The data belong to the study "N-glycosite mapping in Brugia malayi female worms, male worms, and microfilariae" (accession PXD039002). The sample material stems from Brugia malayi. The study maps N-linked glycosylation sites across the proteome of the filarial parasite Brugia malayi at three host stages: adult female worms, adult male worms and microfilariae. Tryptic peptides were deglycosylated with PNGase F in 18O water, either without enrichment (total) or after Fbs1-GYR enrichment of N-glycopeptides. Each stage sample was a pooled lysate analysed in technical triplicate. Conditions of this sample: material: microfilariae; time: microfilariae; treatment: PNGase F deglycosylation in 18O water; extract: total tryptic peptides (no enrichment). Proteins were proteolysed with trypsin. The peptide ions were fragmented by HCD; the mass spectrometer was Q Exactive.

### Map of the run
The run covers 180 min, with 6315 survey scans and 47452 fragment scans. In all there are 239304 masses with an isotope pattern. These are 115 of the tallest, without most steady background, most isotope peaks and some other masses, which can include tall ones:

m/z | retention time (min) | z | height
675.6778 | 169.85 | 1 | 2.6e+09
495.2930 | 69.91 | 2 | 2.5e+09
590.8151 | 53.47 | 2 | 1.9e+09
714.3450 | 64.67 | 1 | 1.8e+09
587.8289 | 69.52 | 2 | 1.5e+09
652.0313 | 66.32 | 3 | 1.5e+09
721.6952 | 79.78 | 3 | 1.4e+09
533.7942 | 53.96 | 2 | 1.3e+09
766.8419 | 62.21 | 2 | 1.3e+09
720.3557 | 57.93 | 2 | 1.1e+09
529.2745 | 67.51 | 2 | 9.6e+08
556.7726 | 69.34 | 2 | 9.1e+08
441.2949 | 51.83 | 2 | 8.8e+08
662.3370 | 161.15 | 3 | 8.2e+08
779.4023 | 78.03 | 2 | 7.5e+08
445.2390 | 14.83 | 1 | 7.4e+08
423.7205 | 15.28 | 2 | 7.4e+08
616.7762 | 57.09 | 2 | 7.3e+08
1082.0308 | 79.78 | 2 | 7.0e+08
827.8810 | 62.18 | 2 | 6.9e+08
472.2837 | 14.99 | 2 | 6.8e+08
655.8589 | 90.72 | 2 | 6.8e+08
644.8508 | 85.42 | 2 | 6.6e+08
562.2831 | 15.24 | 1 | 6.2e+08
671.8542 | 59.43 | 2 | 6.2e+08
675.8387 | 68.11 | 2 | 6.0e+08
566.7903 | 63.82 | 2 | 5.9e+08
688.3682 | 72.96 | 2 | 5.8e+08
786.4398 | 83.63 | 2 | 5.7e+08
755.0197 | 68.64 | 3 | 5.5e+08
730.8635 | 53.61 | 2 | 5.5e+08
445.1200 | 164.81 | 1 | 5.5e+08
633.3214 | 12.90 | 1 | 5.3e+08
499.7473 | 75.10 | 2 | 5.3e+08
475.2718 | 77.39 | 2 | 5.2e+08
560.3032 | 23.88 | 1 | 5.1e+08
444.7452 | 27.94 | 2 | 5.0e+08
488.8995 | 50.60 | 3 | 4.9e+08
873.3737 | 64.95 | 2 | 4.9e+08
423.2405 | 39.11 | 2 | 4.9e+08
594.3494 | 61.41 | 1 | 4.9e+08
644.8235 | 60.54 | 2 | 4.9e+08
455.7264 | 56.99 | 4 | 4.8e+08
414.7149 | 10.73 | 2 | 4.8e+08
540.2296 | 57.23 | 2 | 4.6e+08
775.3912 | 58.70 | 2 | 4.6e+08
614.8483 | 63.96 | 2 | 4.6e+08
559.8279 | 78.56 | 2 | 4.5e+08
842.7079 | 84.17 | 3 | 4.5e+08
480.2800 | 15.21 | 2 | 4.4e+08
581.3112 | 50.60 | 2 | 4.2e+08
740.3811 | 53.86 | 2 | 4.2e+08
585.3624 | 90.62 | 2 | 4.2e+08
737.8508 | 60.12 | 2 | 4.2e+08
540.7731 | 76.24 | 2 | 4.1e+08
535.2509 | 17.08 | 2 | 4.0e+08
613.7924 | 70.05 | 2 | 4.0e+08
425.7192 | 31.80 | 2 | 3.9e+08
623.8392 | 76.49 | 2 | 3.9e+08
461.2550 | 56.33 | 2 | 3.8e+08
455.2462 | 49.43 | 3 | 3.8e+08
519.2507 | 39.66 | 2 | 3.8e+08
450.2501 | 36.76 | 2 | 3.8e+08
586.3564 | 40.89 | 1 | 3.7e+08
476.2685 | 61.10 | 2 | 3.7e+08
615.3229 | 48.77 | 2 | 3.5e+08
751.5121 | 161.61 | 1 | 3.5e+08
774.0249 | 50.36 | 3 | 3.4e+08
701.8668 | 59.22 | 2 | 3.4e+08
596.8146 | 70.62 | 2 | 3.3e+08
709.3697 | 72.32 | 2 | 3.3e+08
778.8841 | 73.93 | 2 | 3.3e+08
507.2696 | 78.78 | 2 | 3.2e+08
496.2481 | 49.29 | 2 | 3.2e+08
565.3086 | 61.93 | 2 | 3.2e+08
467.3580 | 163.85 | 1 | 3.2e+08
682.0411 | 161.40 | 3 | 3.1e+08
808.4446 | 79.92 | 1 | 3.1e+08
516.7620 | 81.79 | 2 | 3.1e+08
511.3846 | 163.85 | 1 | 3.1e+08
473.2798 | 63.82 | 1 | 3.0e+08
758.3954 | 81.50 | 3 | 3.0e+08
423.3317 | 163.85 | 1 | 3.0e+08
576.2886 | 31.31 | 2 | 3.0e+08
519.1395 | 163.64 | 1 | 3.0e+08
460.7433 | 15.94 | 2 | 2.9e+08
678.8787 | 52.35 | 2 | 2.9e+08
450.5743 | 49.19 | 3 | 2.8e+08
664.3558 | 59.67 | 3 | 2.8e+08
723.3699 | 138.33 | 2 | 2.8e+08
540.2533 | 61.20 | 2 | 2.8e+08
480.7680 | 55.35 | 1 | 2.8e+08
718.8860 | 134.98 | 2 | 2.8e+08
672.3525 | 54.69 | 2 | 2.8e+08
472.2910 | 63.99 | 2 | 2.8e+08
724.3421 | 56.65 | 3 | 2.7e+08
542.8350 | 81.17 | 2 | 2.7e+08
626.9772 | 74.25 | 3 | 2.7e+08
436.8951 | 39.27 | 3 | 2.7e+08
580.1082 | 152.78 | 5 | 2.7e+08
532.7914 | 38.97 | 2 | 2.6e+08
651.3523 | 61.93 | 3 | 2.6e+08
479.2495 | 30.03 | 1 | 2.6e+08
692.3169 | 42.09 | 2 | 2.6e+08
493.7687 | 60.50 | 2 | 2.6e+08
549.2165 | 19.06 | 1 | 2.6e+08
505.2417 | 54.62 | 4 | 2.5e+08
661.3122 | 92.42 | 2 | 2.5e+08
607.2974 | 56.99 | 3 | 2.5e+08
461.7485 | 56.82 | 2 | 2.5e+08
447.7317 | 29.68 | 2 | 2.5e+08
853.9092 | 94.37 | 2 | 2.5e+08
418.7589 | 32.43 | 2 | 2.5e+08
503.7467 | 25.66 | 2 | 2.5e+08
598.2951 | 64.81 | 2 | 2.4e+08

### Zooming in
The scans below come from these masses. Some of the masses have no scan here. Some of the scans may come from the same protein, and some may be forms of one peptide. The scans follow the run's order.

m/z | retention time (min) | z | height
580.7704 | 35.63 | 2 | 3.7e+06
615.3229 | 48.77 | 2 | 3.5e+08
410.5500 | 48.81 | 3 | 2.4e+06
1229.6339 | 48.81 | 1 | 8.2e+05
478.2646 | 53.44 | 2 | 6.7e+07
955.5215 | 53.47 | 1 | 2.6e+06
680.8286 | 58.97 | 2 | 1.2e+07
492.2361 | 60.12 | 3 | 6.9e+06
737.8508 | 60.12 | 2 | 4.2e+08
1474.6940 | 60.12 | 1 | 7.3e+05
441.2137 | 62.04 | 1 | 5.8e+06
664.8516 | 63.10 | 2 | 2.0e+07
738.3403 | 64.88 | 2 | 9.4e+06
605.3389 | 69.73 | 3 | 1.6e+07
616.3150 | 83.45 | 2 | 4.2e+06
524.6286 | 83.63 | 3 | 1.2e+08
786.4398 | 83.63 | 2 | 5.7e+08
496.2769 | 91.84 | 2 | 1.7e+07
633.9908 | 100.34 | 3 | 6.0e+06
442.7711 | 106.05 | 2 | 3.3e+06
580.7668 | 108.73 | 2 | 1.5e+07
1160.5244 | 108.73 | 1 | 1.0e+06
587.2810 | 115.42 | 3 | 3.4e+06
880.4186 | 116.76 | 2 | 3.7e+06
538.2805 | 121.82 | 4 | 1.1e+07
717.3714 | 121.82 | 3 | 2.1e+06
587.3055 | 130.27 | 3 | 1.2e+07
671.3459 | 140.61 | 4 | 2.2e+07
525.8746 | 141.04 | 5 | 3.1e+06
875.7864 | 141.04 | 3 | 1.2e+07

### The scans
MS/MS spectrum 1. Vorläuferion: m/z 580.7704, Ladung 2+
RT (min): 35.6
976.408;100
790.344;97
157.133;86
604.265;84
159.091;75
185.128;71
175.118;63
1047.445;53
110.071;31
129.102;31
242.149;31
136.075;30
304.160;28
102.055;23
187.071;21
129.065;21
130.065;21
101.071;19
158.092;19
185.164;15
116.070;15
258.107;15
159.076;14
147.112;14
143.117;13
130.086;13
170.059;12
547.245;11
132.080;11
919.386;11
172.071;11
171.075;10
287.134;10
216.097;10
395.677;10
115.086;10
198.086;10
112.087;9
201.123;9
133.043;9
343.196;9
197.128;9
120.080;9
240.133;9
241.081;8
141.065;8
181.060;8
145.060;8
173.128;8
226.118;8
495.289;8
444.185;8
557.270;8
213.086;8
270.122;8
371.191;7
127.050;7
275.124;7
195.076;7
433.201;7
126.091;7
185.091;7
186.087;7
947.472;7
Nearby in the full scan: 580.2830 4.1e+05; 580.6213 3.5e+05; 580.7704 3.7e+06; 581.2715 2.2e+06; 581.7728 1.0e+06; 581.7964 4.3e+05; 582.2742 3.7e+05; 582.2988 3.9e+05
Proposed peptide: IAGEWGNEER (firm)
From: Galectin (Bma-lec-2, A0A0H5S1P8)
Fragment annotation: 175.12 y(1), 304.16 y(2), 433.20 y(3), 547.25 y(4), 604.27 y(5), 790.34 y(6), 395.68 y(6)^2, 919.39 y(7), 976.41 y(8), 1047.45 y(9), 185.13 b(2), 242.15 b(3), 371.19 b(4), 557.27 b(5), 158.09 y(1)-NH3, 287.13 y(2)-NH3, 157.13 a(2), 343.20 a(4), 101.07 internal AG-CO, 129.07 internal AG, 159.08 internal GE-CO, 172.07 internal GN, 187.07 internal GE, 258.11 internal AGE, 444.19 internal AGEW, 102.06 Imm-E, 112.09 Imm-R-NH3, 159.09 Imm-W

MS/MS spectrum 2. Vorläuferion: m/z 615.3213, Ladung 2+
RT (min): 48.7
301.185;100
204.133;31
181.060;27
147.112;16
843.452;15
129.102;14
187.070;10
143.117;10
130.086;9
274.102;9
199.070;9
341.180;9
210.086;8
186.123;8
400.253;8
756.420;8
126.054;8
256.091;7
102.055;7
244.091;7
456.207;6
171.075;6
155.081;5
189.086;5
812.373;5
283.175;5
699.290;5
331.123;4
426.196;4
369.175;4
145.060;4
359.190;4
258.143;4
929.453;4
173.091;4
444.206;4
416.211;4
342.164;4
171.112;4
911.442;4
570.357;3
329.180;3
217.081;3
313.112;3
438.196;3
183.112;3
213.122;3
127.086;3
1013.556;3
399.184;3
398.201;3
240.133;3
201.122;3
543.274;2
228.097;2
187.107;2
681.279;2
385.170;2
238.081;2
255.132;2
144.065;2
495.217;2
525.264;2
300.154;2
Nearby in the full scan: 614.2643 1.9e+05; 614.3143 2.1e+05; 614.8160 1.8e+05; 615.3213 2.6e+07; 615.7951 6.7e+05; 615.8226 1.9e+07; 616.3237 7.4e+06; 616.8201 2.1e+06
Proposed peptide: ESGLSGEGLVPGK (firm)
From: Galectin (Bma-lec-2, A0A0H5S1P8)
Fragment annotation: 147.11 y(1), 204.13 y(2), 301.19 y(3), 400.25 y(4), 570.36 y(6), 756.42 y(8), 843.45 y(9), 1013.56 y(11), 217.08 b(2), 274.10 b(3), 929.45 b(10), 129.10 y(1)-H2O, 130.09 y(1)-NH3, 186.12 y(2)-H2O, 187.11 y(2)-NH3, 283.18 y(3)-H2O, 199.07 b(2)-H2O, 256.09 b(3)-H2O, 369.18 b(4)-H2O, 456.21 b(5)-H2O, 699.29 b(8)-H2O, 812.37 b(9)-H2O, 911.44 b(10)-H2O, 102.06 a(1), 189.09 a(2), 127.09 internal PG-CO, 143.12 internal GL-CO, 145.06 internal SG, 155.08 internal PG, 171.11 internal GL, 183.11 internal LS-H2O, 187.07 internal GE, 201.12 internal LS, 240.13 internal SGL-H2O, 244.09 internal GEG, 258.14 internal SGL, 300.15 internal EGL, 331.12 internal SGEG

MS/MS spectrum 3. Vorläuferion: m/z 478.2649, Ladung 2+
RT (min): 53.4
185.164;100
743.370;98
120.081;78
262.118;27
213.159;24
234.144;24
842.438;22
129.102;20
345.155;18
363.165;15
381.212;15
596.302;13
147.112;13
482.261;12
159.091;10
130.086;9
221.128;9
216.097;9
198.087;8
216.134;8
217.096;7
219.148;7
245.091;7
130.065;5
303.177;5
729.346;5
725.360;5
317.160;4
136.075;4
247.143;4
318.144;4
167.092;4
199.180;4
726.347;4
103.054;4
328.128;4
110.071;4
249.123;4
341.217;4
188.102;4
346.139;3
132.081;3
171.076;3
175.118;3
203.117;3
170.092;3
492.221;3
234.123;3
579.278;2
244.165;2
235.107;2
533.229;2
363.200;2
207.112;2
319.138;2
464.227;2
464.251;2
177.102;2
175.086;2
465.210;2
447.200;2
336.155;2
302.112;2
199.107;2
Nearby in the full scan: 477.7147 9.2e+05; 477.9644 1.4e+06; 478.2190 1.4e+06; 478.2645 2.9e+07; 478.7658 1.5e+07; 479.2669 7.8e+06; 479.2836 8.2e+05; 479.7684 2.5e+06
Proposed peptide: IVFNTFSK (firm)
From: Galectin (Bma-lec-2, A0A0H5S1P8)
Fragment annotation: 147.11 y(1), 234.14 y(2), 381.21 y(3), 482.26 y(4), 596.30 y(5), 743.37 y(6), 842.44 y(7), 213.16 b(2), 129.10 y(1)-H2O, 130.09 y(1)-NH3, 216.13 y(2)-H2O, 363.20 y(3)-H2O, 464.25 y(4)-H2O, 579.28 y(5)-NH3, 725.36 y(6)-H2O, 726.35 y(6)-NH3, 185.16 a(2), 188.10 internal NT-CO, 198.09 internal NT-H2O, 207.11 internal FS-CO, 216.10 internal NT, 217.10 internal FS-H2O, 219.15 internal VF-CO, 221.13 internal TF-CO, 234.12 internal FN-CO, 235.11 internal FS, 247.14 internal VF, 249.12 internal TF, 262.12 internal FN, 318.14 internal TFS-H2O, 336.16 internal TFS, 345.16 internal FNT-H2O, 363.17 internal FNT, 120.08 Imm-F

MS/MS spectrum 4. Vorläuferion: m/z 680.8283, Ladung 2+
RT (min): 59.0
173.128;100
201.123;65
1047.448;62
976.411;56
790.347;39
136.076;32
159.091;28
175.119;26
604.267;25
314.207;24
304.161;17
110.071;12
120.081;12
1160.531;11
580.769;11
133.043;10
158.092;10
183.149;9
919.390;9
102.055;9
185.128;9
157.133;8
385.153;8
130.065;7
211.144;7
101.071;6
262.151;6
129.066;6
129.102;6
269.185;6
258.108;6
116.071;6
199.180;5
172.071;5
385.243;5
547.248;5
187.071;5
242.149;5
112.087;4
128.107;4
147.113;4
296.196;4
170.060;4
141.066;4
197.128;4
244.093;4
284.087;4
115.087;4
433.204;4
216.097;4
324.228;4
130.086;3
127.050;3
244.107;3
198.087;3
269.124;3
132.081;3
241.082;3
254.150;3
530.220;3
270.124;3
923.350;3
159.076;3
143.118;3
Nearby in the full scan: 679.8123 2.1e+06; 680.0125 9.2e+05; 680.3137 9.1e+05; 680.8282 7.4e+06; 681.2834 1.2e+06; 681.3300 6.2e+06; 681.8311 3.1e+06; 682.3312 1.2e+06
Against scan 1, this peptide measures about 200.12 Da heavier. Shared peaks include scan 1's y(2), y(3), y(4), y(5), y(6), y(7), y(8) and y(9). Shifted by that mass: that scan's b(2) to 385.24 (b(4) here).
Proposed peptide: SLIAGEWGNEER (firm)
From: Galectin (Bma-lec-2, A0A0H5S1P8)
Fragment annotation: 175.12 y(1), 304.16 y(2), 433.20 y(3), 547.25 y(4), 604.27 y(5), 790.35 y(6), 919.39 y(7), 976.41 y(8), 1047.45 y(9), 1160.53 y(10), 580.77 y(10)^2, 201.12 b(2), 314.21 b(3), 385.24 b(4), 158.09 y(1)-NH3, 530.22 y(4)-NH3, 296.20 b(3)-H2O, 173.13 a(2), 101.07 internal AG-CO, 129.07 internal AG, 157.13 internal IA-CO, 159.08 internal GE-CO, 172.07 internal GN, 185.13 internal IA, 187.07 internal GE, 216.10 internal NE-CO, 242.15 internal IAG, 244.09 internal NE, 244.11 internal WG, 258.11 internal AGE, 102.06 Imm-E, 112.09 Imm-R-NH3, 159.09 Imm-W

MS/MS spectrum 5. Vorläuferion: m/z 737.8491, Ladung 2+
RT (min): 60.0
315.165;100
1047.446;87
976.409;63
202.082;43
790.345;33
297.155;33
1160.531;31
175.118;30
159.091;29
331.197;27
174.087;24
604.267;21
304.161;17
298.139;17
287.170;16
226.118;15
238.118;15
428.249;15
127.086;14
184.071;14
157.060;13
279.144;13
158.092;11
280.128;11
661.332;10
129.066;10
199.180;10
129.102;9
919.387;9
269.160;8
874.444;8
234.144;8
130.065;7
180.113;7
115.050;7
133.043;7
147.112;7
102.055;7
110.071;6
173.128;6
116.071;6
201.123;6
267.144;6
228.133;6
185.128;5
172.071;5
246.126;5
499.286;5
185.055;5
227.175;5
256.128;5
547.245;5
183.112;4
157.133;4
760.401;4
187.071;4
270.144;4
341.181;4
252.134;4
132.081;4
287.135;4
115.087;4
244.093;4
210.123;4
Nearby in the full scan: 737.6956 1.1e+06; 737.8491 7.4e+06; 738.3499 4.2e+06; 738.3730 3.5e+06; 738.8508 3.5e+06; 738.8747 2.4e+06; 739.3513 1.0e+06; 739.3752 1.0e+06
Compared with scan 4, the neutral mass is about 114.04 Da heavier. Recurring here: scan 4's y(2), y(4), y(5), y(6), y(7), y(8), y(9) and y(10). Moved by the same mass: that scan's b(2) to 315.17 (b(3) here), b(3) to 428.25 (b(4) here), b(4) to 499.29 (b(5) here).
Proposed peptide: NSLIAGEWGNEER (firm)
From: Galectin (Bma-lec-2, A0A0H5S1P8)
Fragment annotation: 175.12 y(1), 304.16 y(2), 547.25 y(4), 604.27 y(5), 790.35 y(6), 919.39 y(7), 976.41 y(8), 1047.45 y(9), 1160.53 y(10), 202.08 b(2), 315.17 b(3), 428.25 b(4), 499.29 b(5), 158.09 y(1)-NH3, 287.14 y(2)-NH3, 184.07 b(2)-H2O, 185.06 b(2)-NH3, 297.16 b(3)-H2O, 298.14 b(3)-NH3, 174.09 a(2), 287.17 a(3), 129.07 internal AG, 157.13 internal IA-CO, 172.07 internal GN, 173.13 internal SL-CO, 183.11 internal SL-H2O, 185.13 internal IA, 187.07 internal GE, 199.18 internal LI-CO, 201.12 internal SL, 227.18 internal LI, 244.09 internal NE, 102.06 Imm-E, 159.09 Imm-W

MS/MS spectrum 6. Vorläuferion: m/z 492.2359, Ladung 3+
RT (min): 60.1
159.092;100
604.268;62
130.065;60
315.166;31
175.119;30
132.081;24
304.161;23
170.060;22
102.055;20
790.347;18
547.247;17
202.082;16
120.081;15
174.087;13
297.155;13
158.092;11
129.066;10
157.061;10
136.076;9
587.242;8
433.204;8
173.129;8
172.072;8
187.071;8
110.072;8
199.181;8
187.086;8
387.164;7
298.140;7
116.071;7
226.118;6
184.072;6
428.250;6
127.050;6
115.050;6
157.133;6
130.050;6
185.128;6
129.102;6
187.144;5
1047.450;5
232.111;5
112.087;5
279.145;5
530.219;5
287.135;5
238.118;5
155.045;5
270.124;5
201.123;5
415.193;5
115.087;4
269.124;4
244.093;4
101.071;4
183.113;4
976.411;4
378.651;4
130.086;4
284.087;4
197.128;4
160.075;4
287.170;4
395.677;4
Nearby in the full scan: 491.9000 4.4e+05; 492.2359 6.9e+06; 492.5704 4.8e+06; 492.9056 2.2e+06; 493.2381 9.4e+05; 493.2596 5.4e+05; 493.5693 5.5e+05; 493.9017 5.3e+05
The same neutral mass as scan 5, at another charge and at about the same time. Recurring here: that scan's b(4), y(1), y(2), y(4), y(5), y(6), y(8) and y(9).
Proposed peptide: NSLIAGEWGNEER (firm)
From: Galectin (Bma-lec-2, A0A0H5S1P8)
Fragment annotation: 175.12 y(1), 304.16 y(2), 433.20 y(3), 547.25 y(4), 604.27 y(5), 790.35 y(6), 395.68 y(6)^2, 976.41 y(8), 1047.45 y(9), 202.08 b(2), 315.17 b(3), 428.25 b(4), 158.09 y(1)-NH3, 287.14 y(2)-NH3, 415.19 y(3)-H2O, 530.22 y(4)-NH3, 587.24 y(5)-NH3, 387.16 y(6)-NH3^2, 184.07 b(2)-H2O, 297.16 b(3)-H2O, 298.14 b(3)-NH3, 174.09 a(2), 287.17 a(3), 101.07 internal AG-CO, 129.07 internal AG, 157.13 internal IA-CO, 172.07 internal GN, 173.13 internal SL-CO, 183.11 internal SL-H2O, 185.13 internal IA, 187.07 internal GE, 201.12 internal SL, 244.09 internal NE, 102.06 Imm-E, 112.09 Imm-R-NH3, 159.09 Imm-W

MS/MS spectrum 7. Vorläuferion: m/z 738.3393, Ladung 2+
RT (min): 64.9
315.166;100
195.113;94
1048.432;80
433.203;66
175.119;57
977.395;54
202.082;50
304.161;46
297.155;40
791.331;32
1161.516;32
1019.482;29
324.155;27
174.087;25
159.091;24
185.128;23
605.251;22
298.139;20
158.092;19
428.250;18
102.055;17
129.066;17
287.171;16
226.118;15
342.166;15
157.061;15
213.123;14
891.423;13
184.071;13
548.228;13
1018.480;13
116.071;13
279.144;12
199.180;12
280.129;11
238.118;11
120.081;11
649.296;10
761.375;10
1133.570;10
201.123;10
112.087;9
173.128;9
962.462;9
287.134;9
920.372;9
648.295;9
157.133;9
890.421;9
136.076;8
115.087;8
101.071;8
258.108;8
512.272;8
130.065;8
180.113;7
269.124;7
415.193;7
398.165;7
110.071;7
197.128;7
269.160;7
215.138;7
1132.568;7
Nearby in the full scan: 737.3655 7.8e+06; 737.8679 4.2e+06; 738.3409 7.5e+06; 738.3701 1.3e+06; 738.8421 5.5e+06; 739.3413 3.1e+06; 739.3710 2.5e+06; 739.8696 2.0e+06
Against scan 6, the neutral mass is about 0.98 Da heavier. Shared peaks include that scan's b(2), b(3), b(4), y(1), y(2) and y(3). Moved by the same mass: scan 6's y(4) to 548.23, y(5) to 605.25, y(6) to 791.33, y(8) to 977.40, y(9) to 1048.43.
Proposed peptide: NSLIAGEWGN(deam)EER (firm)
From: Galectin (Bma-lec-2, A0A0H5S1P8)
Fragment annotation: 175.12 y(1), 304.16 y(2), 433.20 y(3), 548.23 y(4), 605.25 y(5), 791.33 y(6), 920.37 y(7), 977.40 y(8), 1048.43 y(9), 1161.52 y(10), 202.08 b(2), 315.17 b(3), 428.25 b(4), 158.09 y(1)-NH3, 287.13 y(2)-NH3, 415.19 y(3)-H2O, 184.07 b(2)-H2O, 297.16 b(3)-H2O, 298.14 b(3)-NH3, 174.09 a(2), 287.17 a(3), 101.07 internal AG-CO, 129.07 internal AG, 157.13 internal IA-CO, 173.13 internal SL-CO, 185.13 internal IA, 201.12 internal SL, 258.11 internal AGE, 102.06 Imm-E, 112.09 Imm-R-NH3, 159.09 Imm-W

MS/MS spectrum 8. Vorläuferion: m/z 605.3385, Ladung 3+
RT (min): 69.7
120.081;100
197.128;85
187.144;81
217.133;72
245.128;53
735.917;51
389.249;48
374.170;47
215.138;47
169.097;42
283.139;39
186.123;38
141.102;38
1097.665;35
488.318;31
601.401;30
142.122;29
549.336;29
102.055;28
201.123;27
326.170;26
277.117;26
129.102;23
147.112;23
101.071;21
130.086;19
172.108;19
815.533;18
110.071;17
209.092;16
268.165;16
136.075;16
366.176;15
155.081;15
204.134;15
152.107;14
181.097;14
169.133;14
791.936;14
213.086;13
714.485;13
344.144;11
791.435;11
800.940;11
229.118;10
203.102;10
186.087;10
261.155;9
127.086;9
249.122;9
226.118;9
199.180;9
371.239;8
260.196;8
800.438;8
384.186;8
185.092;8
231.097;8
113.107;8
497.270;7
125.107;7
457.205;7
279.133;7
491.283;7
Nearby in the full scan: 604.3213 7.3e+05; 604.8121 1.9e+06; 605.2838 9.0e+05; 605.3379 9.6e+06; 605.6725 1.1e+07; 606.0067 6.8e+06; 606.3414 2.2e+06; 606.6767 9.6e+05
Proposed peptide: LTEPFEPGQTLLVK(cam)GK (fair)
From: Galectin (Bma-lec-2, A0A0H5S1P8), if the peptide is right
Fragment annotation: 147.11 y(1), 204.13 y(2), 389.25 y(3), 488.32 y(4), 601.40 y(5), 714.49 y(6), 815.53 y(7), 1097.67 y(10), 549.34 y(10)^2, 735.92 y(13)^2, 800.44 y(14)^2, 215.14 b(2), 129.10 y(1)-H2O, 130.09 y(1)-NH3, 186.12 y(2)-H2O, 371.24 y(3)-H2O, 791.44 y(14)-H2O^2, 197.13 b(2)-H2O, 326.17 b(3)-H2O, 187.14 a(2), 127.09 internal PG-CO, 155.08 internal PG, 186.09 internal GQ, 203.10 internal TE-CO, 213.09 internal TE-H2O, 217.13 internal PF-CO, 231.10 internal TE, 245.13 internal PF, 249.12 internal FE-CO, 277.12 internal FE, 283.14 internal PGQ, 374.17 internal EPF, 384.19 internal PGQT, 497.27 internal PGQTL, 101.07 Imm-Q, 102.06 Imm-E, 120.08 Imm-F, 791.94 y(14)-H2O^2 isotope, 800.94 y(14)^2 isotope

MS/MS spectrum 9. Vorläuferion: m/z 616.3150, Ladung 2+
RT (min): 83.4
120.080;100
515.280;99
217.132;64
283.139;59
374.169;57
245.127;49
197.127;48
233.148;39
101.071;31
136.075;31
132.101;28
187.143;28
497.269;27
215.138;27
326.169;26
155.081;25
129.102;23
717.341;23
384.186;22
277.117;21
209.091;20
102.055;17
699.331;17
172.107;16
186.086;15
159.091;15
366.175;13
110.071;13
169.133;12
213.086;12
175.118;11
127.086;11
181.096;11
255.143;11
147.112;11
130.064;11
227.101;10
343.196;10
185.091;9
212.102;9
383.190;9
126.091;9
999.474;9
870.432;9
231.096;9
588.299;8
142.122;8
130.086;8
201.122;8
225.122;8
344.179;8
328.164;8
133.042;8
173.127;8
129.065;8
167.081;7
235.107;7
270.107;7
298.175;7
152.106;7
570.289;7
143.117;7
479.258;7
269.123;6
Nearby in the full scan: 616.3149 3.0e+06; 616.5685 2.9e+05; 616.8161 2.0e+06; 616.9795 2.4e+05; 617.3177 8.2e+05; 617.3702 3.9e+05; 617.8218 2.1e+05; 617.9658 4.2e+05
Proposed peptide: LTEPFEPGQTL (firm)
From: Galectin (Bma-lec-2, A0A0H5S1P8)
Fragment annotation: 132.10 y(1), 233.15 y(2), 515.28 y(5), 215.14 b(2), 344.18 b(3), 588.30 b(5), 717.34 b(6), 999.47 b(9), 343.20 y(3)-H2O, 497.27 y(5)-H2O, 870.43 y(8)-H2O, 197.13 b(2)-H2O, 326.17 b(3)-H2O, 570.29 b(5)-H2O, 699.33 b(6)-H2O, 187.14 a(2), 127.09 internal PG-CO, 155.08 internal PG, 186.09 internal GQ, 209.09 internal EP-H2O, 213.09 internal TE-H2O, 217.13 internal PF-CO, 227.10 internal EP, 231.10 internal TE, 245.13 internal PF, 277.12 internal FE, 283.14 internal PGQ, 374.17 internal EPF, 384.19 internal PGQT, 101.07 Imm-Q, 102.06 Imm-E, 120.08 Imm-F

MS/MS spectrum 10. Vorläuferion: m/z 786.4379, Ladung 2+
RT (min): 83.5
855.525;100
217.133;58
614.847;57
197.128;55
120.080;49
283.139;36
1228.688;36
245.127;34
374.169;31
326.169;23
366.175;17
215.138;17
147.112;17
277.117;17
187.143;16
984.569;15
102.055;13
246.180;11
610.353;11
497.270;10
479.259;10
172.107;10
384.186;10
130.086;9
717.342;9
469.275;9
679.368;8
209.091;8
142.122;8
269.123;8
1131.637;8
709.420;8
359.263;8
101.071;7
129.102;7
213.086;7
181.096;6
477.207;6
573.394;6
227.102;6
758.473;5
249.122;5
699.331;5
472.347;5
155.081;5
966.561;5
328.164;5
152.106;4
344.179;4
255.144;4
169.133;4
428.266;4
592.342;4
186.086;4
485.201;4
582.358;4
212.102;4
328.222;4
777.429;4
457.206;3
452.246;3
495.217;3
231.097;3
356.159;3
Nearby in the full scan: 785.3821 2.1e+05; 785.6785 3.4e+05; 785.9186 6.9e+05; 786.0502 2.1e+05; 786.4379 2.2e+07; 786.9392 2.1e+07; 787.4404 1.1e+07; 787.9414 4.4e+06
Against scan 9, this peptide measures about 340.25 Da heavier. The peaks in common include scan 9's b(2), b(3) and b(6). Shifted by that mass: scan 9's y(1) to 472.35 (y(4) here), y(2) to 573.39 (y(5) here), y(5) to 855.53 (y(8) here).
Proposed peptide: LTEPFEPGQTLLVK (firm)
From: Galectin (Bma-lec-2, A0A0H5S1P8)
Fragment annotation: 147.11 y(1), 246.18 y(2), 359.26 y(3), 472.35 y(4), 573.39 y(5), 758.47 y(7), 855.53 y(8), 428.27 y(8)^2, 984.57 y(9), 1131.64 y(10), 1228.69 y(11), 614.85 y(11)^2, 679.37 y(12)^2, 215.14 b(2), 344.18 b(3), 717.34 b(6), 129.10 y(1)-H2O, 130.09 y(1)-NH3, 966.56 y(9)-H2O, 197.13 b(2)-H2O, 326.17 b(3)-H2O, 699.33 b(6)-H2O, 187.14 a(2), 777.43 parent-H2O^2, 155.08 internal PG, 186.09 internal GQ, 209.09 internal EP-H2O, 213.09 internal TE-H2O, 217.13 internal PF-CO, 227.10 internal EP, 231.10 internal TE, 245.13 internal PF, 249.12 internal FE-CO, 277.12 internal FE, 283.14 internal PGQ, 328.22 internal TLL, 356.16 internal EPF-H2O, 374.17 internal EPF, 384.19 internal PGQT, 497.27 internal PGQTL, 610.35 internal PGQTLL, 101.07 Imm-Q, 102.06 Imm-E, 120.08 Imm-F

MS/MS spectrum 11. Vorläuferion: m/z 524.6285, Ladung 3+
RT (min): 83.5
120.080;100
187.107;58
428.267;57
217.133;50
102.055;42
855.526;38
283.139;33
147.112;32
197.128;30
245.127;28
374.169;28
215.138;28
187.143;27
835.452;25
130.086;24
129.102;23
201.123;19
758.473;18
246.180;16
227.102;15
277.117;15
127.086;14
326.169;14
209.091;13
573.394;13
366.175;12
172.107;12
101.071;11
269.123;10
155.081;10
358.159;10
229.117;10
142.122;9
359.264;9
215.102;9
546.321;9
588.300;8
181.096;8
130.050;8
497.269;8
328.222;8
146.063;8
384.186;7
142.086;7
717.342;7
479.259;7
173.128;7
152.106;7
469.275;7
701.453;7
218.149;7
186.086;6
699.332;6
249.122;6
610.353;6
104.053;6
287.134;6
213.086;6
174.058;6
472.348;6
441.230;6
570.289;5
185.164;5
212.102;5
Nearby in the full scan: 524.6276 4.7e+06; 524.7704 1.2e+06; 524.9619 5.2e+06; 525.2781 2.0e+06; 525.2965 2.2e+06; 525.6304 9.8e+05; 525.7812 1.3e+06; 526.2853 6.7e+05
The same neutral mass as scan 10, in a different charge state and at about the same time. The peaks in common include that scan's y(1), y(2), y(3), y(4), y(5), y(7), y(8) and y(8)^2.
Proposed peptide: LTEPFEPGQTLLVK (firm)
From: Galectin (Bma-lec-2, A0A0H5S1P8)
Fragment annotation: 147.11 y(1), 246.18 y(2), 359.26 y(3), 472.35 y(4), 573.39 y(5), 701.45 y(6), 758.47 y(7), 855.53 y(8), 428.27 y(8)^2, 215.14 b(2), 441.23 b(4), 588.30 b(5), 717.34 b(6), 129.10 y(1)-H2O, 130.09 y(1)-NH3, 197.13 b(2)-H2O, 326.17 b(3)-H2O, 570.29 b(5)-H2O, 699.33 b(6)-H2O, 187.14 a(2), 127.09 internal PG-CO, 155.08 internal PG, 186.09 internal GQ, 209.09 internal EP-H2O, 217.13 internal PF-CO, 227.10 internal EP, 245.13 internal PF, 249.12 internal FE-CO, 269.12 internal GQT-H2O, 277.12 internal FE, 283.14 internal PGQ, 287.13 internal GQT, 328.22 internal TLL, 374.17 internal EPF, 384.19 internal PGQT, 497.27 internal PGQTL, 610.35 internal PGQTLL, 101.07 Imm-Q, 102.06 Imm-E, 120.08 Imm-F

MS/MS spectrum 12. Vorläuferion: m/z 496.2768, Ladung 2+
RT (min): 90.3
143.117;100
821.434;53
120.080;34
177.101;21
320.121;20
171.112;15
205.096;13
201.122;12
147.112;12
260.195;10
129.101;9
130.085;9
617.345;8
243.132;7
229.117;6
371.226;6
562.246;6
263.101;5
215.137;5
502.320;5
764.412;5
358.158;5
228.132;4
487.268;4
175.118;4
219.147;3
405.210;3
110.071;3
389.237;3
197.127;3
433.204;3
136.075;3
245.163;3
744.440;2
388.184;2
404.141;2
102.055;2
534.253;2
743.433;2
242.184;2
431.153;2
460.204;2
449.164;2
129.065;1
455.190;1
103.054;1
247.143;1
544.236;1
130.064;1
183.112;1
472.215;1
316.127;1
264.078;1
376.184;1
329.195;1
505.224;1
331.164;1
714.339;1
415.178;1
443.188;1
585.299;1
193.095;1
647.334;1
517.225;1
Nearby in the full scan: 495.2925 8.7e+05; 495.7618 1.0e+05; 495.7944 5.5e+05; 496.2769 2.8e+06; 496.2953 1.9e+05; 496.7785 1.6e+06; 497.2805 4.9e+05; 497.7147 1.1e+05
Proposed peptide: GIGFDLEIK (firm)
From: Galectin (Bma-lec-2, A0A0H5S1P8)
Fragment annotation: 147.11 y(1), 260.20 y(2), 389.24 y(3), 502.32 y(4), 617.35 y(5), 764.41 y(6), 821.43 y(7), 171.11 b(2), 228.13 b(3), 129.10 y(1)-H2O, 130.09 y(1)-NH3, 242.18 y(2)-H2O, 371.23 y(3)-H2O, 472.22 b(5)-H2O, 585.30 b(6)-H2O, 714.34 b(7)-H2O, 143.12 a(2), 487.27 parent-H2O^2, 177.10 internal GF-CO, 201.12 internal DL-CO, 205.10 internal GF, 215.14 internal LE-CO, 229.12 internal DL, 243.13 internal LE, 263.10 internal FD, 320.12 internal GFD, 358.16 internal DLE, 376.18 internal FDL, 433.20 internal IGFD, 505.22 internal FDLE, 102.06 Imm-E, 120.08 Imm-F

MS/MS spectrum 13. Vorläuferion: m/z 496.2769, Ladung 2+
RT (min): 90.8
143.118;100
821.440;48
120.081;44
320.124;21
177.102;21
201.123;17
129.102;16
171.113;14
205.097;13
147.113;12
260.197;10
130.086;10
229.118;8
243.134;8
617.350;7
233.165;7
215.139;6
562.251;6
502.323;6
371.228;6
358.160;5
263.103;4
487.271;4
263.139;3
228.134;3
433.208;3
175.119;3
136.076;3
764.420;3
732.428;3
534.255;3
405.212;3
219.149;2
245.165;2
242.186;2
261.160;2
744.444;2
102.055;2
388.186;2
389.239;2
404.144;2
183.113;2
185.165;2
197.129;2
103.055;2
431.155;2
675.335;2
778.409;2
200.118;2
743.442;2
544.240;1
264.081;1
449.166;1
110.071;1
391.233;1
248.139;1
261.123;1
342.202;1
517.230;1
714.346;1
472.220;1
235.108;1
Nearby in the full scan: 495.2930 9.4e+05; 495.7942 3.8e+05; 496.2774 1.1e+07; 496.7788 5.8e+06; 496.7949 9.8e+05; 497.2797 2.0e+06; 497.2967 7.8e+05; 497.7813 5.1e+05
Same precursor as scan 12. Recurring here: scan 12's b(3), y(1), y(2), y(3), y(4), y(5), y(6) and y(7).
Proposed peptide: GIGFDLEIK (firm)
From: Galectin (Bma-lec-2, A0A0H5S1P8)
Fragment annotation: 147.11 y(1), 260.20 y(2), 389.24 y(3), 502.32 y(4), 617.35 y(5), 764.42 y(6), 821.44 y(7), 171.11 b(2), 228.13 b(3), 129.10 y(1)-H2O, 130.09 y(1)-NH3, 242.19 y(2)-H2O, 371.23 y(3)-H2O, 472.22 b(5)-H2O, 714.35 b(7)-H2O, 143.12 a(2), 487.27 parent-H2O^2, 177.10 internal GF-CO, 201.12 internal DL-CO, 205.10 internal GF, 215.14 internal LE-CO, 229.12 internal DL, 235.11 internal FD-CO, 243.13 internal LE, 263.10 internal FD, 320.12 internal GFD, 358.16 internal DLE, 433.21 internal IGFD, 102.06 Imm-E, 120.08 Imm-F

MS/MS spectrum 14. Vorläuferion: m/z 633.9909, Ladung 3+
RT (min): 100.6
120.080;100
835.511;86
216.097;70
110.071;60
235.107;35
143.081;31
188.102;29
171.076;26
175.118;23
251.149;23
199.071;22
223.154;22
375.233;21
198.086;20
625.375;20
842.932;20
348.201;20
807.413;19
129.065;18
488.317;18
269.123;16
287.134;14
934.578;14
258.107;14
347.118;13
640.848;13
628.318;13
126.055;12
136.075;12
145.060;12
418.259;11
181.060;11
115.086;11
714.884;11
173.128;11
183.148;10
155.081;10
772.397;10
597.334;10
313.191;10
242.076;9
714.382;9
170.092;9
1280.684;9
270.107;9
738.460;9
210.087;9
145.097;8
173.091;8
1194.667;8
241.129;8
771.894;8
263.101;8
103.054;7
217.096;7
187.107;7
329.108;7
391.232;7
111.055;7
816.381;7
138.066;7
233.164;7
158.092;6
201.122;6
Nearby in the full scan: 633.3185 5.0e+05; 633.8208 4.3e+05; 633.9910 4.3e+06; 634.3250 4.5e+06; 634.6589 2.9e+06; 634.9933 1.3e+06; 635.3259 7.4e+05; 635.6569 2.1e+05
Proposed peptide: NTAADFSGSDVPLHISIR (firm)
From: Galectin (Bma-lec-2, A0A0H5S1P8)
Fragment annotation: 175.12 y(1), 375.23 y(3), 488.32 y(4), 625.38 y(5), 313.19 y(5)^2, 738.46 y(6), 835.51 y(7), 418.26 y(7)^2, 934.58 y(8), 597.33 y(11)^2, 1280.68 y(12), 640.85 y(12)^2, 714.38 y(13)^2, 771.89 y(14)^2, 807.41 y(15)^2, 842.93 y(16)^2, 216.10 b(2), 287.13 b(3), 158.09 y(1)-NH3, 198.09 b(2)-H2O, 199.07 b(2)-NH3, 269.12 b(3)-H2O, 270.11 b(3)-NH3, 188.10 a(2), 628.32 parent-NH3^3, 115.09 internal AA-CO, 143.08 internal AA, 145.06 internal SG, 145.10 internal TA-CO, 155.08 internal TA-H2O, 173.09 internal TA, 173.13 internal IS-CO, 201.12 internal IS, 217.10 internal FS-H2O, 223.15 internal LH-CO, 235.11 internal FS, 251.15 internal LH, 258.11 internal AAD, 263.10 internal DF, 347.12 internal SGSD, 348.20 internal PLH, 110.07 Imm-H, 120.08 Imm-F, 714.88 y(13)^2 isotope, 772.40 y(14)^2 isotope

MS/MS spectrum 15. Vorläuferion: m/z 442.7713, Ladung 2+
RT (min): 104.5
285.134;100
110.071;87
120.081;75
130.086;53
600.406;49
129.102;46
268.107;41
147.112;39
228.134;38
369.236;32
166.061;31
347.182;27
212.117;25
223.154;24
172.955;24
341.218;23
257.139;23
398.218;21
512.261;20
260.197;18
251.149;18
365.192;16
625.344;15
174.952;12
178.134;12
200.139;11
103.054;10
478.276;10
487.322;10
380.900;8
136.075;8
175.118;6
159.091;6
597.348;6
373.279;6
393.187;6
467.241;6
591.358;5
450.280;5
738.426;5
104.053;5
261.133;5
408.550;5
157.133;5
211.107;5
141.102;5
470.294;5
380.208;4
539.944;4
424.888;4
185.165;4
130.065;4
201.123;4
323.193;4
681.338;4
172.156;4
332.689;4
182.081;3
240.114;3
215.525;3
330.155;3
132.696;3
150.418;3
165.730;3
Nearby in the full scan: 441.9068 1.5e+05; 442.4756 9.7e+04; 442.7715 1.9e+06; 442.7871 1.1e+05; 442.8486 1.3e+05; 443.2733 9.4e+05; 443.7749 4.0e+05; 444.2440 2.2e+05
Proposed peptide: FHINLLK (firm)
From: Galectin (Bma-lec-2, A0A0H5S1P8)
Fragment annotation: 147.11 y(1), 260.20 y(2), 373.28 y(3), 487.32 y(4), 600.41 y(5), 369.24 y(6)^2, 285.13 b(2), 398.22 b(3), 512.26 b(4), 625.34 b(5), 738.43 b(6), 129.10 y(1)-H2O, 130.09 y(1)-NH3, 470.29 y(4)-NH3, 380.21 b(3)-H2O, 257.14 a(2), 597.35 a(5), 200.14 internal IN-CO, 223.15 internal HI-CO, 228.13 internal IN, 251.15 internal HI, 341.22 internal INL, 365.19 internal HIN, 478.28 internal HINL, 110.07 Imm-H, 120.08 Imm-F

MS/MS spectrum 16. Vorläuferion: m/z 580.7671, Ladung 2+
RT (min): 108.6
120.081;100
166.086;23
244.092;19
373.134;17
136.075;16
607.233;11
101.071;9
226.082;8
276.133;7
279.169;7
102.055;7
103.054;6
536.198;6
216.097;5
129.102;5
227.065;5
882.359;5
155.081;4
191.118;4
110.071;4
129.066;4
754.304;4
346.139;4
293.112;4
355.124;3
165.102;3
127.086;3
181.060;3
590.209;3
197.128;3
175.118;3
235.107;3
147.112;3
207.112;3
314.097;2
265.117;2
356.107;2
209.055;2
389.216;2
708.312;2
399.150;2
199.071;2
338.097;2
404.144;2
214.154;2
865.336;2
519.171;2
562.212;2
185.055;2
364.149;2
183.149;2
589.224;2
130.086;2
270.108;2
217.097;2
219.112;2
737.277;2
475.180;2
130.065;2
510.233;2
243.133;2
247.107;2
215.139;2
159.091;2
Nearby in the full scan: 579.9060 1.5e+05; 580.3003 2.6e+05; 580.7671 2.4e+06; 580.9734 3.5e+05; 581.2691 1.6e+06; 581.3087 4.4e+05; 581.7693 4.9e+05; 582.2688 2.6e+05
Proposed peptide: NEEYAFQIF (firm)
From: Galectin (Bma-lec-2, A0A0H5S1P8)
Fragment annotation: 166.09 y(1), 279.17 y(2), 244.09 b(2), 373.13 b(3), 536.20 b(4), 607.23 b(5), 754.30 b(6), 882.36 b(7), 389.22 y(3)-H2O, 226.08 b(2)-H2O, 227.07 b(2)-NH3, 355.12 b(3)-H2O, 356.11 b(3)-NH3, 519.17 b(4)-NH3, 589.22 b(5)-H2O, 590.21 b(5)-NH3, 737.28 b(6)-NH3, 865.34 b(7)-NH3, 216.10 a(2), 191.12 internal AF-CO, 207.11 internal YA-CO, 219.11 internal AF, 235.11 internal YA, 265.12 internal EY-CO, 276.13 internal FQ, 293.11 internal EY, 346.14 internal EYA-H2O, 364.15 internal EYA, 510.23 internal YAFQ, 101.07 Imm-Q, 102.06 Imm-E, 120.08 Imm-F, 136.08 Imm-Y

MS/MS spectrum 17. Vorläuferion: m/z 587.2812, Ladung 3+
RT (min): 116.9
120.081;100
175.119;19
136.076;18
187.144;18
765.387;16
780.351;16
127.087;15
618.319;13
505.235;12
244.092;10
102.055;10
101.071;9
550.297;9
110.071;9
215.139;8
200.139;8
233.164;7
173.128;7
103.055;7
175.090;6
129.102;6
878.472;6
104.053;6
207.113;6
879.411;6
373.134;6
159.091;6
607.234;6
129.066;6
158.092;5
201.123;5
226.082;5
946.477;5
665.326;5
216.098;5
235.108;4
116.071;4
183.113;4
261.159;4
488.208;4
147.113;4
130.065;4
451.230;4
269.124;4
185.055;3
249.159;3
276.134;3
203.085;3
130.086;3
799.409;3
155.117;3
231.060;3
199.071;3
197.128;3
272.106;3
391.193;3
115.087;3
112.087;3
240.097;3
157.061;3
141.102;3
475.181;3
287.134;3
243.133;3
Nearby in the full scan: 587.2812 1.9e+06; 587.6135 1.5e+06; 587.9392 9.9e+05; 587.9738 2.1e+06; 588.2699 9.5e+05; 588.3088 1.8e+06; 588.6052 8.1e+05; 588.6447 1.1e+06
Relative to scan 16, this peptide measures about 599.30 Da heavier. Shared peaks include that scan's b(2), b(3) and b(5). Shifted by that mass: that scan's y(1) to 765.39 (y(6) here), y(2) to 878.47 (y(7) here).
Proposed peptide: NEEYAFQIFINSER (firm)
From: Galectin (Bma-lec-2, A0A0H5S1P8)
Fragment annotation: 175.12 y(1), 391.19 y(3), 505.24 y(4), 618.32 y(5), 765.39 y(6), 878.47 y(7), 244.09 b(2), 373.13 b(3), 607.23 b(5), 158.09 y(1)-NH3, 287.13 y(2)-NH3, 488.21 y(4)-NH3, 226.08 b(2)-H2O, 216.10 a(2), 207.11 internal YA-CO, 233.16 internal IF-CO, 235.11 internal YA, 261.16 internal IF, 276.13 internal FQ, 101.07 Imm-Q, 102.06 Imm-E, 112.09 Imm-R-NH3, 120.08 Imm-F, 136.08 Imm-Y

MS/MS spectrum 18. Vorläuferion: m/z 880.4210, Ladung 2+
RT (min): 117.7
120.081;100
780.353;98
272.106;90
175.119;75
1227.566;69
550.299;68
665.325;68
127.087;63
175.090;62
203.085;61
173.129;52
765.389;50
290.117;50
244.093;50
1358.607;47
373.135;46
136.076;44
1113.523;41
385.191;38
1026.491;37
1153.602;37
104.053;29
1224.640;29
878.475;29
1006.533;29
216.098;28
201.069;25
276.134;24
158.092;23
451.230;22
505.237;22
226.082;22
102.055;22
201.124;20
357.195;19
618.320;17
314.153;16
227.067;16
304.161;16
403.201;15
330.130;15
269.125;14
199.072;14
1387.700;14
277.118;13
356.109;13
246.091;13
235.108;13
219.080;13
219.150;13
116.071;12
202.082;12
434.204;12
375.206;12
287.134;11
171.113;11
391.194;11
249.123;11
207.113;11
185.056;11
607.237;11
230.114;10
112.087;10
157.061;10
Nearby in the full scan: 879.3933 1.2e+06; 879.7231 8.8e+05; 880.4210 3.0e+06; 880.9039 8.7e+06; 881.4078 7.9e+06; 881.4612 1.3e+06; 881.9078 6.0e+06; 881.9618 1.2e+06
Same neutral mass as scan 17, at another charge. The peaks in common include scan 17's b(3), b(5), y(1), y(3), y(4), y(5), y(6) and y(7).
Proposed peptide: NEEYAFQIFINSER (firm)
From: Galectin (Bma-lec-2, A0A0H5S1P8)
Fragment annotation: 175.12 y(1), 304.16 y(2), 391.19 y(3), 505.24 y(4), 618.32 y(5), 765.39 y(6), 878.48 y(7), 1006.53 y(8), 1153.60 y(9), 1224.64 y(10), 1387.70 y(11), 244.09 b(2), 373.14 b(3), 607.24 b(5), 158.09 y(1)-NH3, 287.13 y(2)-NH3, 226.08 b(2)-H2O, 227.07 b(2)-NH3, 356.11 b(3)-NH3, 216.10 a(2), 375.21 internal FIN, 102.06 Imm-E, 112.09 Imm-R-NH3, 120.08 Imm-F, 136.08 Imm-Y

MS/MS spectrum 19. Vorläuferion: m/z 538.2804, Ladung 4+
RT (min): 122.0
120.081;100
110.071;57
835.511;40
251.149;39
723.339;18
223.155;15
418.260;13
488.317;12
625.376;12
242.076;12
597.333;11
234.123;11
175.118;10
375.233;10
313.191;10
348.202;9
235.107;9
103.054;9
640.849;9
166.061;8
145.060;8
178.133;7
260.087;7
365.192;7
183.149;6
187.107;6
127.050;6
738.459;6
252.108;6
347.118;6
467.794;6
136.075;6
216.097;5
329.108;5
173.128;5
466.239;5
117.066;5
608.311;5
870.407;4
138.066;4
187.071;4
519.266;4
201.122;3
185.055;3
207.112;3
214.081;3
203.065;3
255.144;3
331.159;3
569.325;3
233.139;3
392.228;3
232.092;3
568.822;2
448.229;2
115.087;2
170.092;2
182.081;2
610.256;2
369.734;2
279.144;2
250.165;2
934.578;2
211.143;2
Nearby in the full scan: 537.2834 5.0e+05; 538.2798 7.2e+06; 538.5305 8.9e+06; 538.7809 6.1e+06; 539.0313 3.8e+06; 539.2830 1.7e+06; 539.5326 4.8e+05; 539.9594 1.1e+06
Against scan 14, the neutral mass is about 250.14 Da heavier. Shared peaks include scan 14's y(5), y(5)^2, y(6), y(7), y(7)^2, y(8), y(11)^2 and y(12)^2. Shifted by that mass: scan 14's b(2) to 466.24 (b(4) here).
Proposed peptide: LHNTAADFSGSDVPLHISIR (firm)
From: Galectin (Bma-lec-2, A0A0H5S1P8)
Fragment annotation: 175.12 y(1), 375.23 y(3), 488.32 y(4), 625.38 y(5), 313.19 y(5)^2, 738.46 y(6), 369.73 y(6)^2, 835.51 y(7), 418.26 y(7)^2, 934.58 y(8), 467.79 y(8)^2, 568.82 y(10)^2, 597.33 y(11)^2, 640.85 y(12)^2, 251.15 b(2), 365.19 b(3), 466.24 b(4), 608.31 b(6), 723.34 b(7), 870.41 b(8), 233.14 b(2)-H2O, 448.23 b(4)-H2O, 519.27 b(5)-H2O, 223.16 a(2), 117.07 internal SG-CO, 127.05 internal SG-H2O, 145.06 internal SG, 173.13 internal IS-CO, 183.15 internal PL-CO, 185.06 internal SD-H2O, 187.07 internal AD, 201.12 internal IS, 203.07 internal SD, 207.11 internal FS-CO, 211.14 internal PL, 214.08 internal SGS-H2O, 216.10 internal NT, 232.09 internal SGS, 235.11 internal FS, 242.08 internal GSD-H2O, 252.11 internal HN, 260.09 internal GSD, 347.12 internal SGSD, 348.20 internal PLH, 110.07 Imm-H, 120.08 Imm-F, 569.33 y(10)^2 isotope

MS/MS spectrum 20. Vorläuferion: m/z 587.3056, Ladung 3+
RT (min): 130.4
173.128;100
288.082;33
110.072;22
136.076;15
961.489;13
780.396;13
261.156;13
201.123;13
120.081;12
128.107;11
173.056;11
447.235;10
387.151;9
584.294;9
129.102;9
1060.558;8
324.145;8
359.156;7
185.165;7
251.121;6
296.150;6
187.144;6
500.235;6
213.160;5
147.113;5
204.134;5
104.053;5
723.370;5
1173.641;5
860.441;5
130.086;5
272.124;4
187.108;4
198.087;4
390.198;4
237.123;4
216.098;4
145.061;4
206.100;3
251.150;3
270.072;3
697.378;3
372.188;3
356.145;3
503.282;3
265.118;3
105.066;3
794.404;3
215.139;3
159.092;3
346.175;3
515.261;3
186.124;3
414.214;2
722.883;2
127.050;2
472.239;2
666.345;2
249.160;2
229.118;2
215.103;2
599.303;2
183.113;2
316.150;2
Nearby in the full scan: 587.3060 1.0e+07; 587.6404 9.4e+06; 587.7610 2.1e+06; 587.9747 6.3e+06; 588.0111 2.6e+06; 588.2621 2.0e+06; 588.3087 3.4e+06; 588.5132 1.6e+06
Proposed peptide: SIDGDVLVTYIHWGGK (firm)
From: Galectin (Bma-lec-2, A0A0H5S1P8)
Fragment annotation: 147.11 y(1), 204.13 y(2), 261.16 y(3), 447.24 y(4), 584.29 y(5), 697.38 y(6), 860.44 y(7), 961.49 y(8), 1060.56 y(9), 1173.64 y(10), 722.88 y(13)^2, 780.40 y(14)^2, 201.12 b(2), 316.15 b(3), 129.10 y(1)-H2O, 130.09 y(1)-NH3, 186.12 y(2)-H2O, 187.11 y(2)-NH3, 472.24 y(8)-H2O^2, 183.11 b(2)-H2O, 173.13 a(2), 145.06 internal DG-CO, 173.06 internal DG, 185.17 internal VL-CO, 213.16 internal VL, 215.10 internal DV, 229.12 internal ID, 237.12 internal TY-CO, 251.15 internal IH, 265.12 internal TY, 272.12 internal GDV, 288.08 internal DGD, 296.15 internal HW-CO, 324.15 internal HW, 387.15 internal DGDV, 414.21 internal YIH, 515.26 internal TYIH, 110.07 Imm-H, 136.08 Imm-Y, 159.09 Imm-W

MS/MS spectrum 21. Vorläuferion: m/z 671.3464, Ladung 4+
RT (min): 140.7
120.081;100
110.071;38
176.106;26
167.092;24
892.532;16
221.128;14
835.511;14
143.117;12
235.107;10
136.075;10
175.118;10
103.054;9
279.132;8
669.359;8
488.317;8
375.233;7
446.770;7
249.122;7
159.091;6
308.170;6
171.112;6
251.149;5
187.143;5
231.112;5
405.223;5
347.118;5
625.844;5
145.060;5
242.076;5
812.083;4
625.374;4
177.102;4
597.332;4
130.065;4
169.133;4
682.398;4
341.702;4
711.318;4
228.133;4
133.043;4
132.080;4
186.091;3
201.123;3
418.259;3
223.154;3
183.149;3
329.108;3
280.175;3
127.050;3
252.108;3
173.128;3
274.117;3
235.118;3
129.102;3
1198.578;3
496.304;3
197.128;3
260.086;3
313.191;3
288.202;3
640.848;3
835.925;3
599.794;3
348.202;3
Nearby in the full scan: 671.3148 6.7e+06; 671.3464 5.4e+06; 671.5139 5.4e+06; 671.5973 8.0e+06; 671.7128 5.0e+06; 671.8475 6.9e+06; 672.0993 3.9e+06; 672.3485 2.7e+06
Compared with scan 19, the neutral mass is about 532.26 Da heavier. Recurring here: scan 19's y(1), y(3) and y(4).
Proposed peptide: FTINLHNTAADFSGSDVPLH(cam)ISIR (fair)
From: Galectin (Bma-lec-2, A0A0H5S1P8), if the peptide is right
Fragment annotation: 175.12 y(1), 288.20 y(2), 375.23 y(3), 488.32 y(4), 682.40 y(5), 341.70 y(5)^2, 892.53 y(7), 446.77 y(7)^2, 496.30 y(8)^2, 597.33 y(10)^2, 625.84 y(11)^2, 669.36 y(12)^2, 835.93 y(15)^2, 812.08 y(22)^3, 249.12 b(2), 1198.58 b(11), 599.79 b(11)^2, 231.11 b(2)-H2O, 221.13 a(2), 127.05 internal SG-H2O, 145.06 internal SG, 169.13 internal VP-CO, 173.13 internal IS-CO, 197.13 internal VP, 201.12 internal IS, 223.15 internal LH-CO, 228.13 internal IN, 235.11 internal FS, 242.08 internal GSD-H2O, 251.15 internal LH, 252.11 internal HN, 260.09 internal GSD, 280.18 internal LH(cam)-CO, 308.17 internal LH(cam), 347.12 internal SGSD, 405.22 internal PLH(cam), 110.07 Imm-H, 120.08 Imm-F

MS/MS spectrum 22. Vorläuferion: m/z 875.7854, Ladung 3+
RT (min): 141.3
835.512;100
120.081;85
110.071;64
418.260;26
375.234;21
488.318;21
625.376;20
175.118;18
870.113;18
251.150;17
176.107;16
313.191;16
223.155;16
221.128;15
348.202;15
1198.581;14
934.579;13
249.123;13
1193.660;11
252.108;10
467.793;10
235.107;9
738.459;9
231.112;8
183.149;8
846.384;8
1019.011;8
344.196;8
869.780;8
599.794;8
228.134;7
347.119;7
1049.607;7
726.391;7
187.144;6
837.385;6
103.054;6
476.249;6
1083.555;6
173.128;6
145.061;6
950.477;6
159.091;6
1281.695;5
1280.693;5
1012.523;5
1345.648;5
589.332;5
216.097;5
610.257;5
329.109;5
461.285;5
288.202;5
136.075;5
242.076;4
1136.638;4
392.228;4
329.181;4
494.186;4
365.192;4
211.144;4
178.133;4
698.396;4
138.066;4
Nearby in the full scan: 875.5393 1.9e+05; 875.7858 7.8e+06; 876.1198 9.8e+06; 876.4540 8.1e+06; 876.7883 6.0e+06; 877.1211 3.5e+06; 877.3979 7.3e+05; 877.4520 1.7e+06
Compared with scan 19, the neutral mass is about 475.24 Da heavier. Recurring here: that scan's y(4), y(5), y(5)^2, y(6), y(7), y(7)^2, y(8) and y(8)^2. Shifted by that mass: that scan's b(2) to 726.39 (b(6) here), b(6) to 1083.56 (b(10) here), b(7) to 1198.58 (b(11) here), b(8) to 1345.65 (b(12) here).
Proposed peptide: FTINLHNTAADFSGSDVPLHISIR (firm)
From: Galectin (Bma-lec-2, A0A0H5S1P8)
Fragment annotation: 175.12 y(1), 288.20 y(2), 375.23 y(3), 488.32 y(4), 625.38 y(5), 313.19 y(5)^2, 738.46 y(6), 835.51 y(7), 418.26 y(7)^2, 934.58 y(8), 467.79 y(8)^2, 1049.61 y(9), 1136.64 y(10), 1193.66 y(11), 1280.69 y(12), 950.48 y(18)^2, 1019.01 y(19)^2, 249.12 b(2), 476.25 b(4), 589.33 b(5), 726.39 b(6), 1012.52 b(9), 1083.56 b(10), 1198.58 b(11), 599.79 b(11)^2, 1345.65 b(12), 846.38 b(16)^2, 231.11 b(2)-H2O, 344.20 b(3)-H2O, 837.39 b(16)-H2O^2, 221.13 a(2), 698.40 a(6), 869.78 parent-H2O^3, 870.11 parent-NH3^3, 145.06 internal SG, 183.15 internal PL-CO, 211.14 internal PL, 216.10 internal NT, 223.16 internal LH-CO, 228.13 internal IN, 235.11 internal FS, 251.15 internal LH, 252.11 internal HN, 329.18 internal TIN, 347.12 internal SGSD, 348.20 internal PLH, 365.19 internal NLH, 461.29 internal PLHI, 110.07 Imm-H, 120.08 Imm-F, 1281.70 y(12) isotope

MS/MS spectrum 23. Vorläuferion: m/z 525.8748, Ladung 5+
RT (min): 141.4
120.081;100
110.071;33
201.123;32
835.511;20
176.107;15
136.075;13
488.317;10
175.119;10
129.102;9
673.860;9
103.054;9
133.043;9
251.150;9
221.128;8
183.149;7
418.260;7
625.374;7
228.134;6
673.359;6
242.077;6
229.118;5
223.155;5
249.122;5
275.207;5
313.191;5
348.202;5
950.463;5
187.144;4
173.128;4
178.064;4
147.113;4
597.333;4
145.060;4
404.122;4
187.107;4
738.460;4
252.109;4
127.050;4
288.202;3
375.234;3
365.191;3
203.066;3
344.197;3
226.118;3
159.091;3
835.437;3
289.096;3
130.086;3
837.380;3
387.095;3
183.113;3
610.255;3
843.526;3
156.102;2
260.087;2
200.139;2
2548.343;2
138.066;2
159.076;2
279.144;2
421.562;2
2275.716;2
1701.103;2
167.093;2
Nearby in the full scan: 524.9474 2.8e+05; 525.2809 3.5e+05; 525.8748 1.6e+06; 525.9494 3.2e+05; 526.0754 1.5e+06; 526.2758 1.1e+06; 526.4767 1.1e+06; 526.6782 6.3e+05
The same neutral mass as scan 22, in a different charge state and at about the same time. Recurring here: scan 22's y(2), y(3), y(4), y(5), y(5)^2, y(6), y(7) and y(7)^2.
Proposed peptide: FTINLHNTAADFSGSDVPLHISIR (good)
From: Galectin (Bma-lec-2, A0A0H5S1P8)
Fragment annotation: 175.12 y(1), 288.20 y(2), 375.23 y(3), 488.32 y(4), 625.37 y(5), 313.19 y(5)^2, 738.46 y(6), 835.51 y(7), 418.26 y(7)^2, 597.33 y(11)^2, 249.12 b(2), 344.20 b(3)-H2O, 837.38 b(16)-H2O^2, 221.13 a(2), 127.05 internal SG-H2O, 145.06 internal SG, 173.13 internal IS-CO, 183.11 internal IS-H2O, 200.14 internal IN-CO, 201.12 internal IS, 203.07 internal SD, 223.16 internal LH-CO, 228.13 internal IN, 242.08 internal GSD-H2O, 251.15 internal LH, 252.11 internal HN, 260.09 internal GSD, 348.20 internal PLH, 365.19 internal NLH, 110.07 Imm-H, 120.08 Imm-F

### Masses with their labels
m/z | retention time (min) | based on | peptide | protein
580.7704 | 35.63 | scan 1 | IAGEWGNEER | Bma-lec-2
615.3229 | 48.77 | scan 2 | ESGLSGEGLVPGK | Bma-lec-2
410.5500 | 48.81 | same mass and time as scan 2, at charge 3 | ESGLSGEGLVPGK | Bma-lec-2
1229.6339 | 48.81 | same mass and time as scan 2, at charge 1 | ESGLSGEGLVPGK | Bma-lec-2
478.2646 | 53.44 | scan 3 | IVFNTFSK | Bma-lec-2
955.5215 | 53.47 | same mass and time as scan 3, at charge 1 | IVFNTFSK | Bma-lec-2
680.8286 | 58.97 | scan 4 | SLIAGEWGNEER | Bma-lec-2
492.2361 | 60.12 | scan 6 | NSLIAGEWGNEER | Bma-lec-2
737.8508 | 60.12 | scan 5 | NSLIAGEWGNEER | Bma-lec-2
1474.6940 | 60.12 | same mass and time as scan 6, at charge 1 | NSLIAGEWGNEER | Bma-lec-2
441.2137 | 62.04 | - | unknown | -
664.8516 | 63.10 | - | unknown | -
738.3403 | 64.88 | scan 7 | NSLIAGEWGN(deam)EER | Bma-lec-2
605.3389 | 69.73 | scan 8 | LTEPFEPGQTLLVK(cam)GK (uncertain) | Bma-lec-2, if the peptide is right
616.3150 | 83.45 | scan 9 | LTEPFEPGQTL | Bma-lec-2
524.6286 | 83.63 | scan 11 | LTEPFEPGQTLLVK | Bma-lec-2
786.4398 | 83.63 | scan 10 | LTEPFEPGQTLLVK | Bma-lec-2
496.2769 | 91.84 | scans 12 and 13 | GIGFDLEIK | Bma-lec-2
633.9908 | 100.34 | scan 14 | NTAADFSGSDVPLHISIR | Bma-lec-2
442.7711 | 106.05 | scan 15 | FHINLLK | Bma-lec-2
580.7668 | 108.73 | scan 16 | NEEYAFQIF | Bma-lec-2
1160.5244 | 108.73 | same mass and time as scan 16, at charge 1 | NEEYAFQIF | Bma-lec-2
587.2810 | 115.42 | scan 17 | NEEYAFQIFINSER | Bma-lec-2
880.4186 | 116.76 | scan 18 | NEEYAFQIFINSER | Bma-lec-2
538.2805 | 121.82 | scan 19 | LHNTAADFSGSDVPLHISIR | Bma-lec-2
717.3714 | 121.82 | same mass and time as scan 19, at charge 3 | LHNTAADFSGSDVPLHISIR | Bma-lec-2
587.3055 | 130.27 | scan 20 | SIDGDVLVTYIHWGGK | Bma-lec-2
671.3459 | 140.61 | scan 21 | FTINLHNTAADFSGSDVPLH(cam)ISIR (uncertain) | Bma-lec-2, if the peptide is right
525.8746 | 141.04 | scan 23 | FTINLHNTAADFSGSDVPLHISIR | Bma-lec-2
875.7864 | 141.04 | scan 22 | FTINLHNTAADFSGSDVPLHISIR | Bma-lec-2

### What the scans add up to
- Scans 1, 2, 3, 4, 5, 6, 7, 9, 10, 11, 12, 13, 14, 15, 16, 17, 18, 19, 20, 22 and 23: 15 peptides of Galectin (Bma-lec-2, A0A0H5S1P8). These scans cover residues 17-30, 40-63, 69-76, 131-146, 153-165, 180-186, 207-219 and 228-250 of its 280 residues. Scans 8 and 21 may belong here too.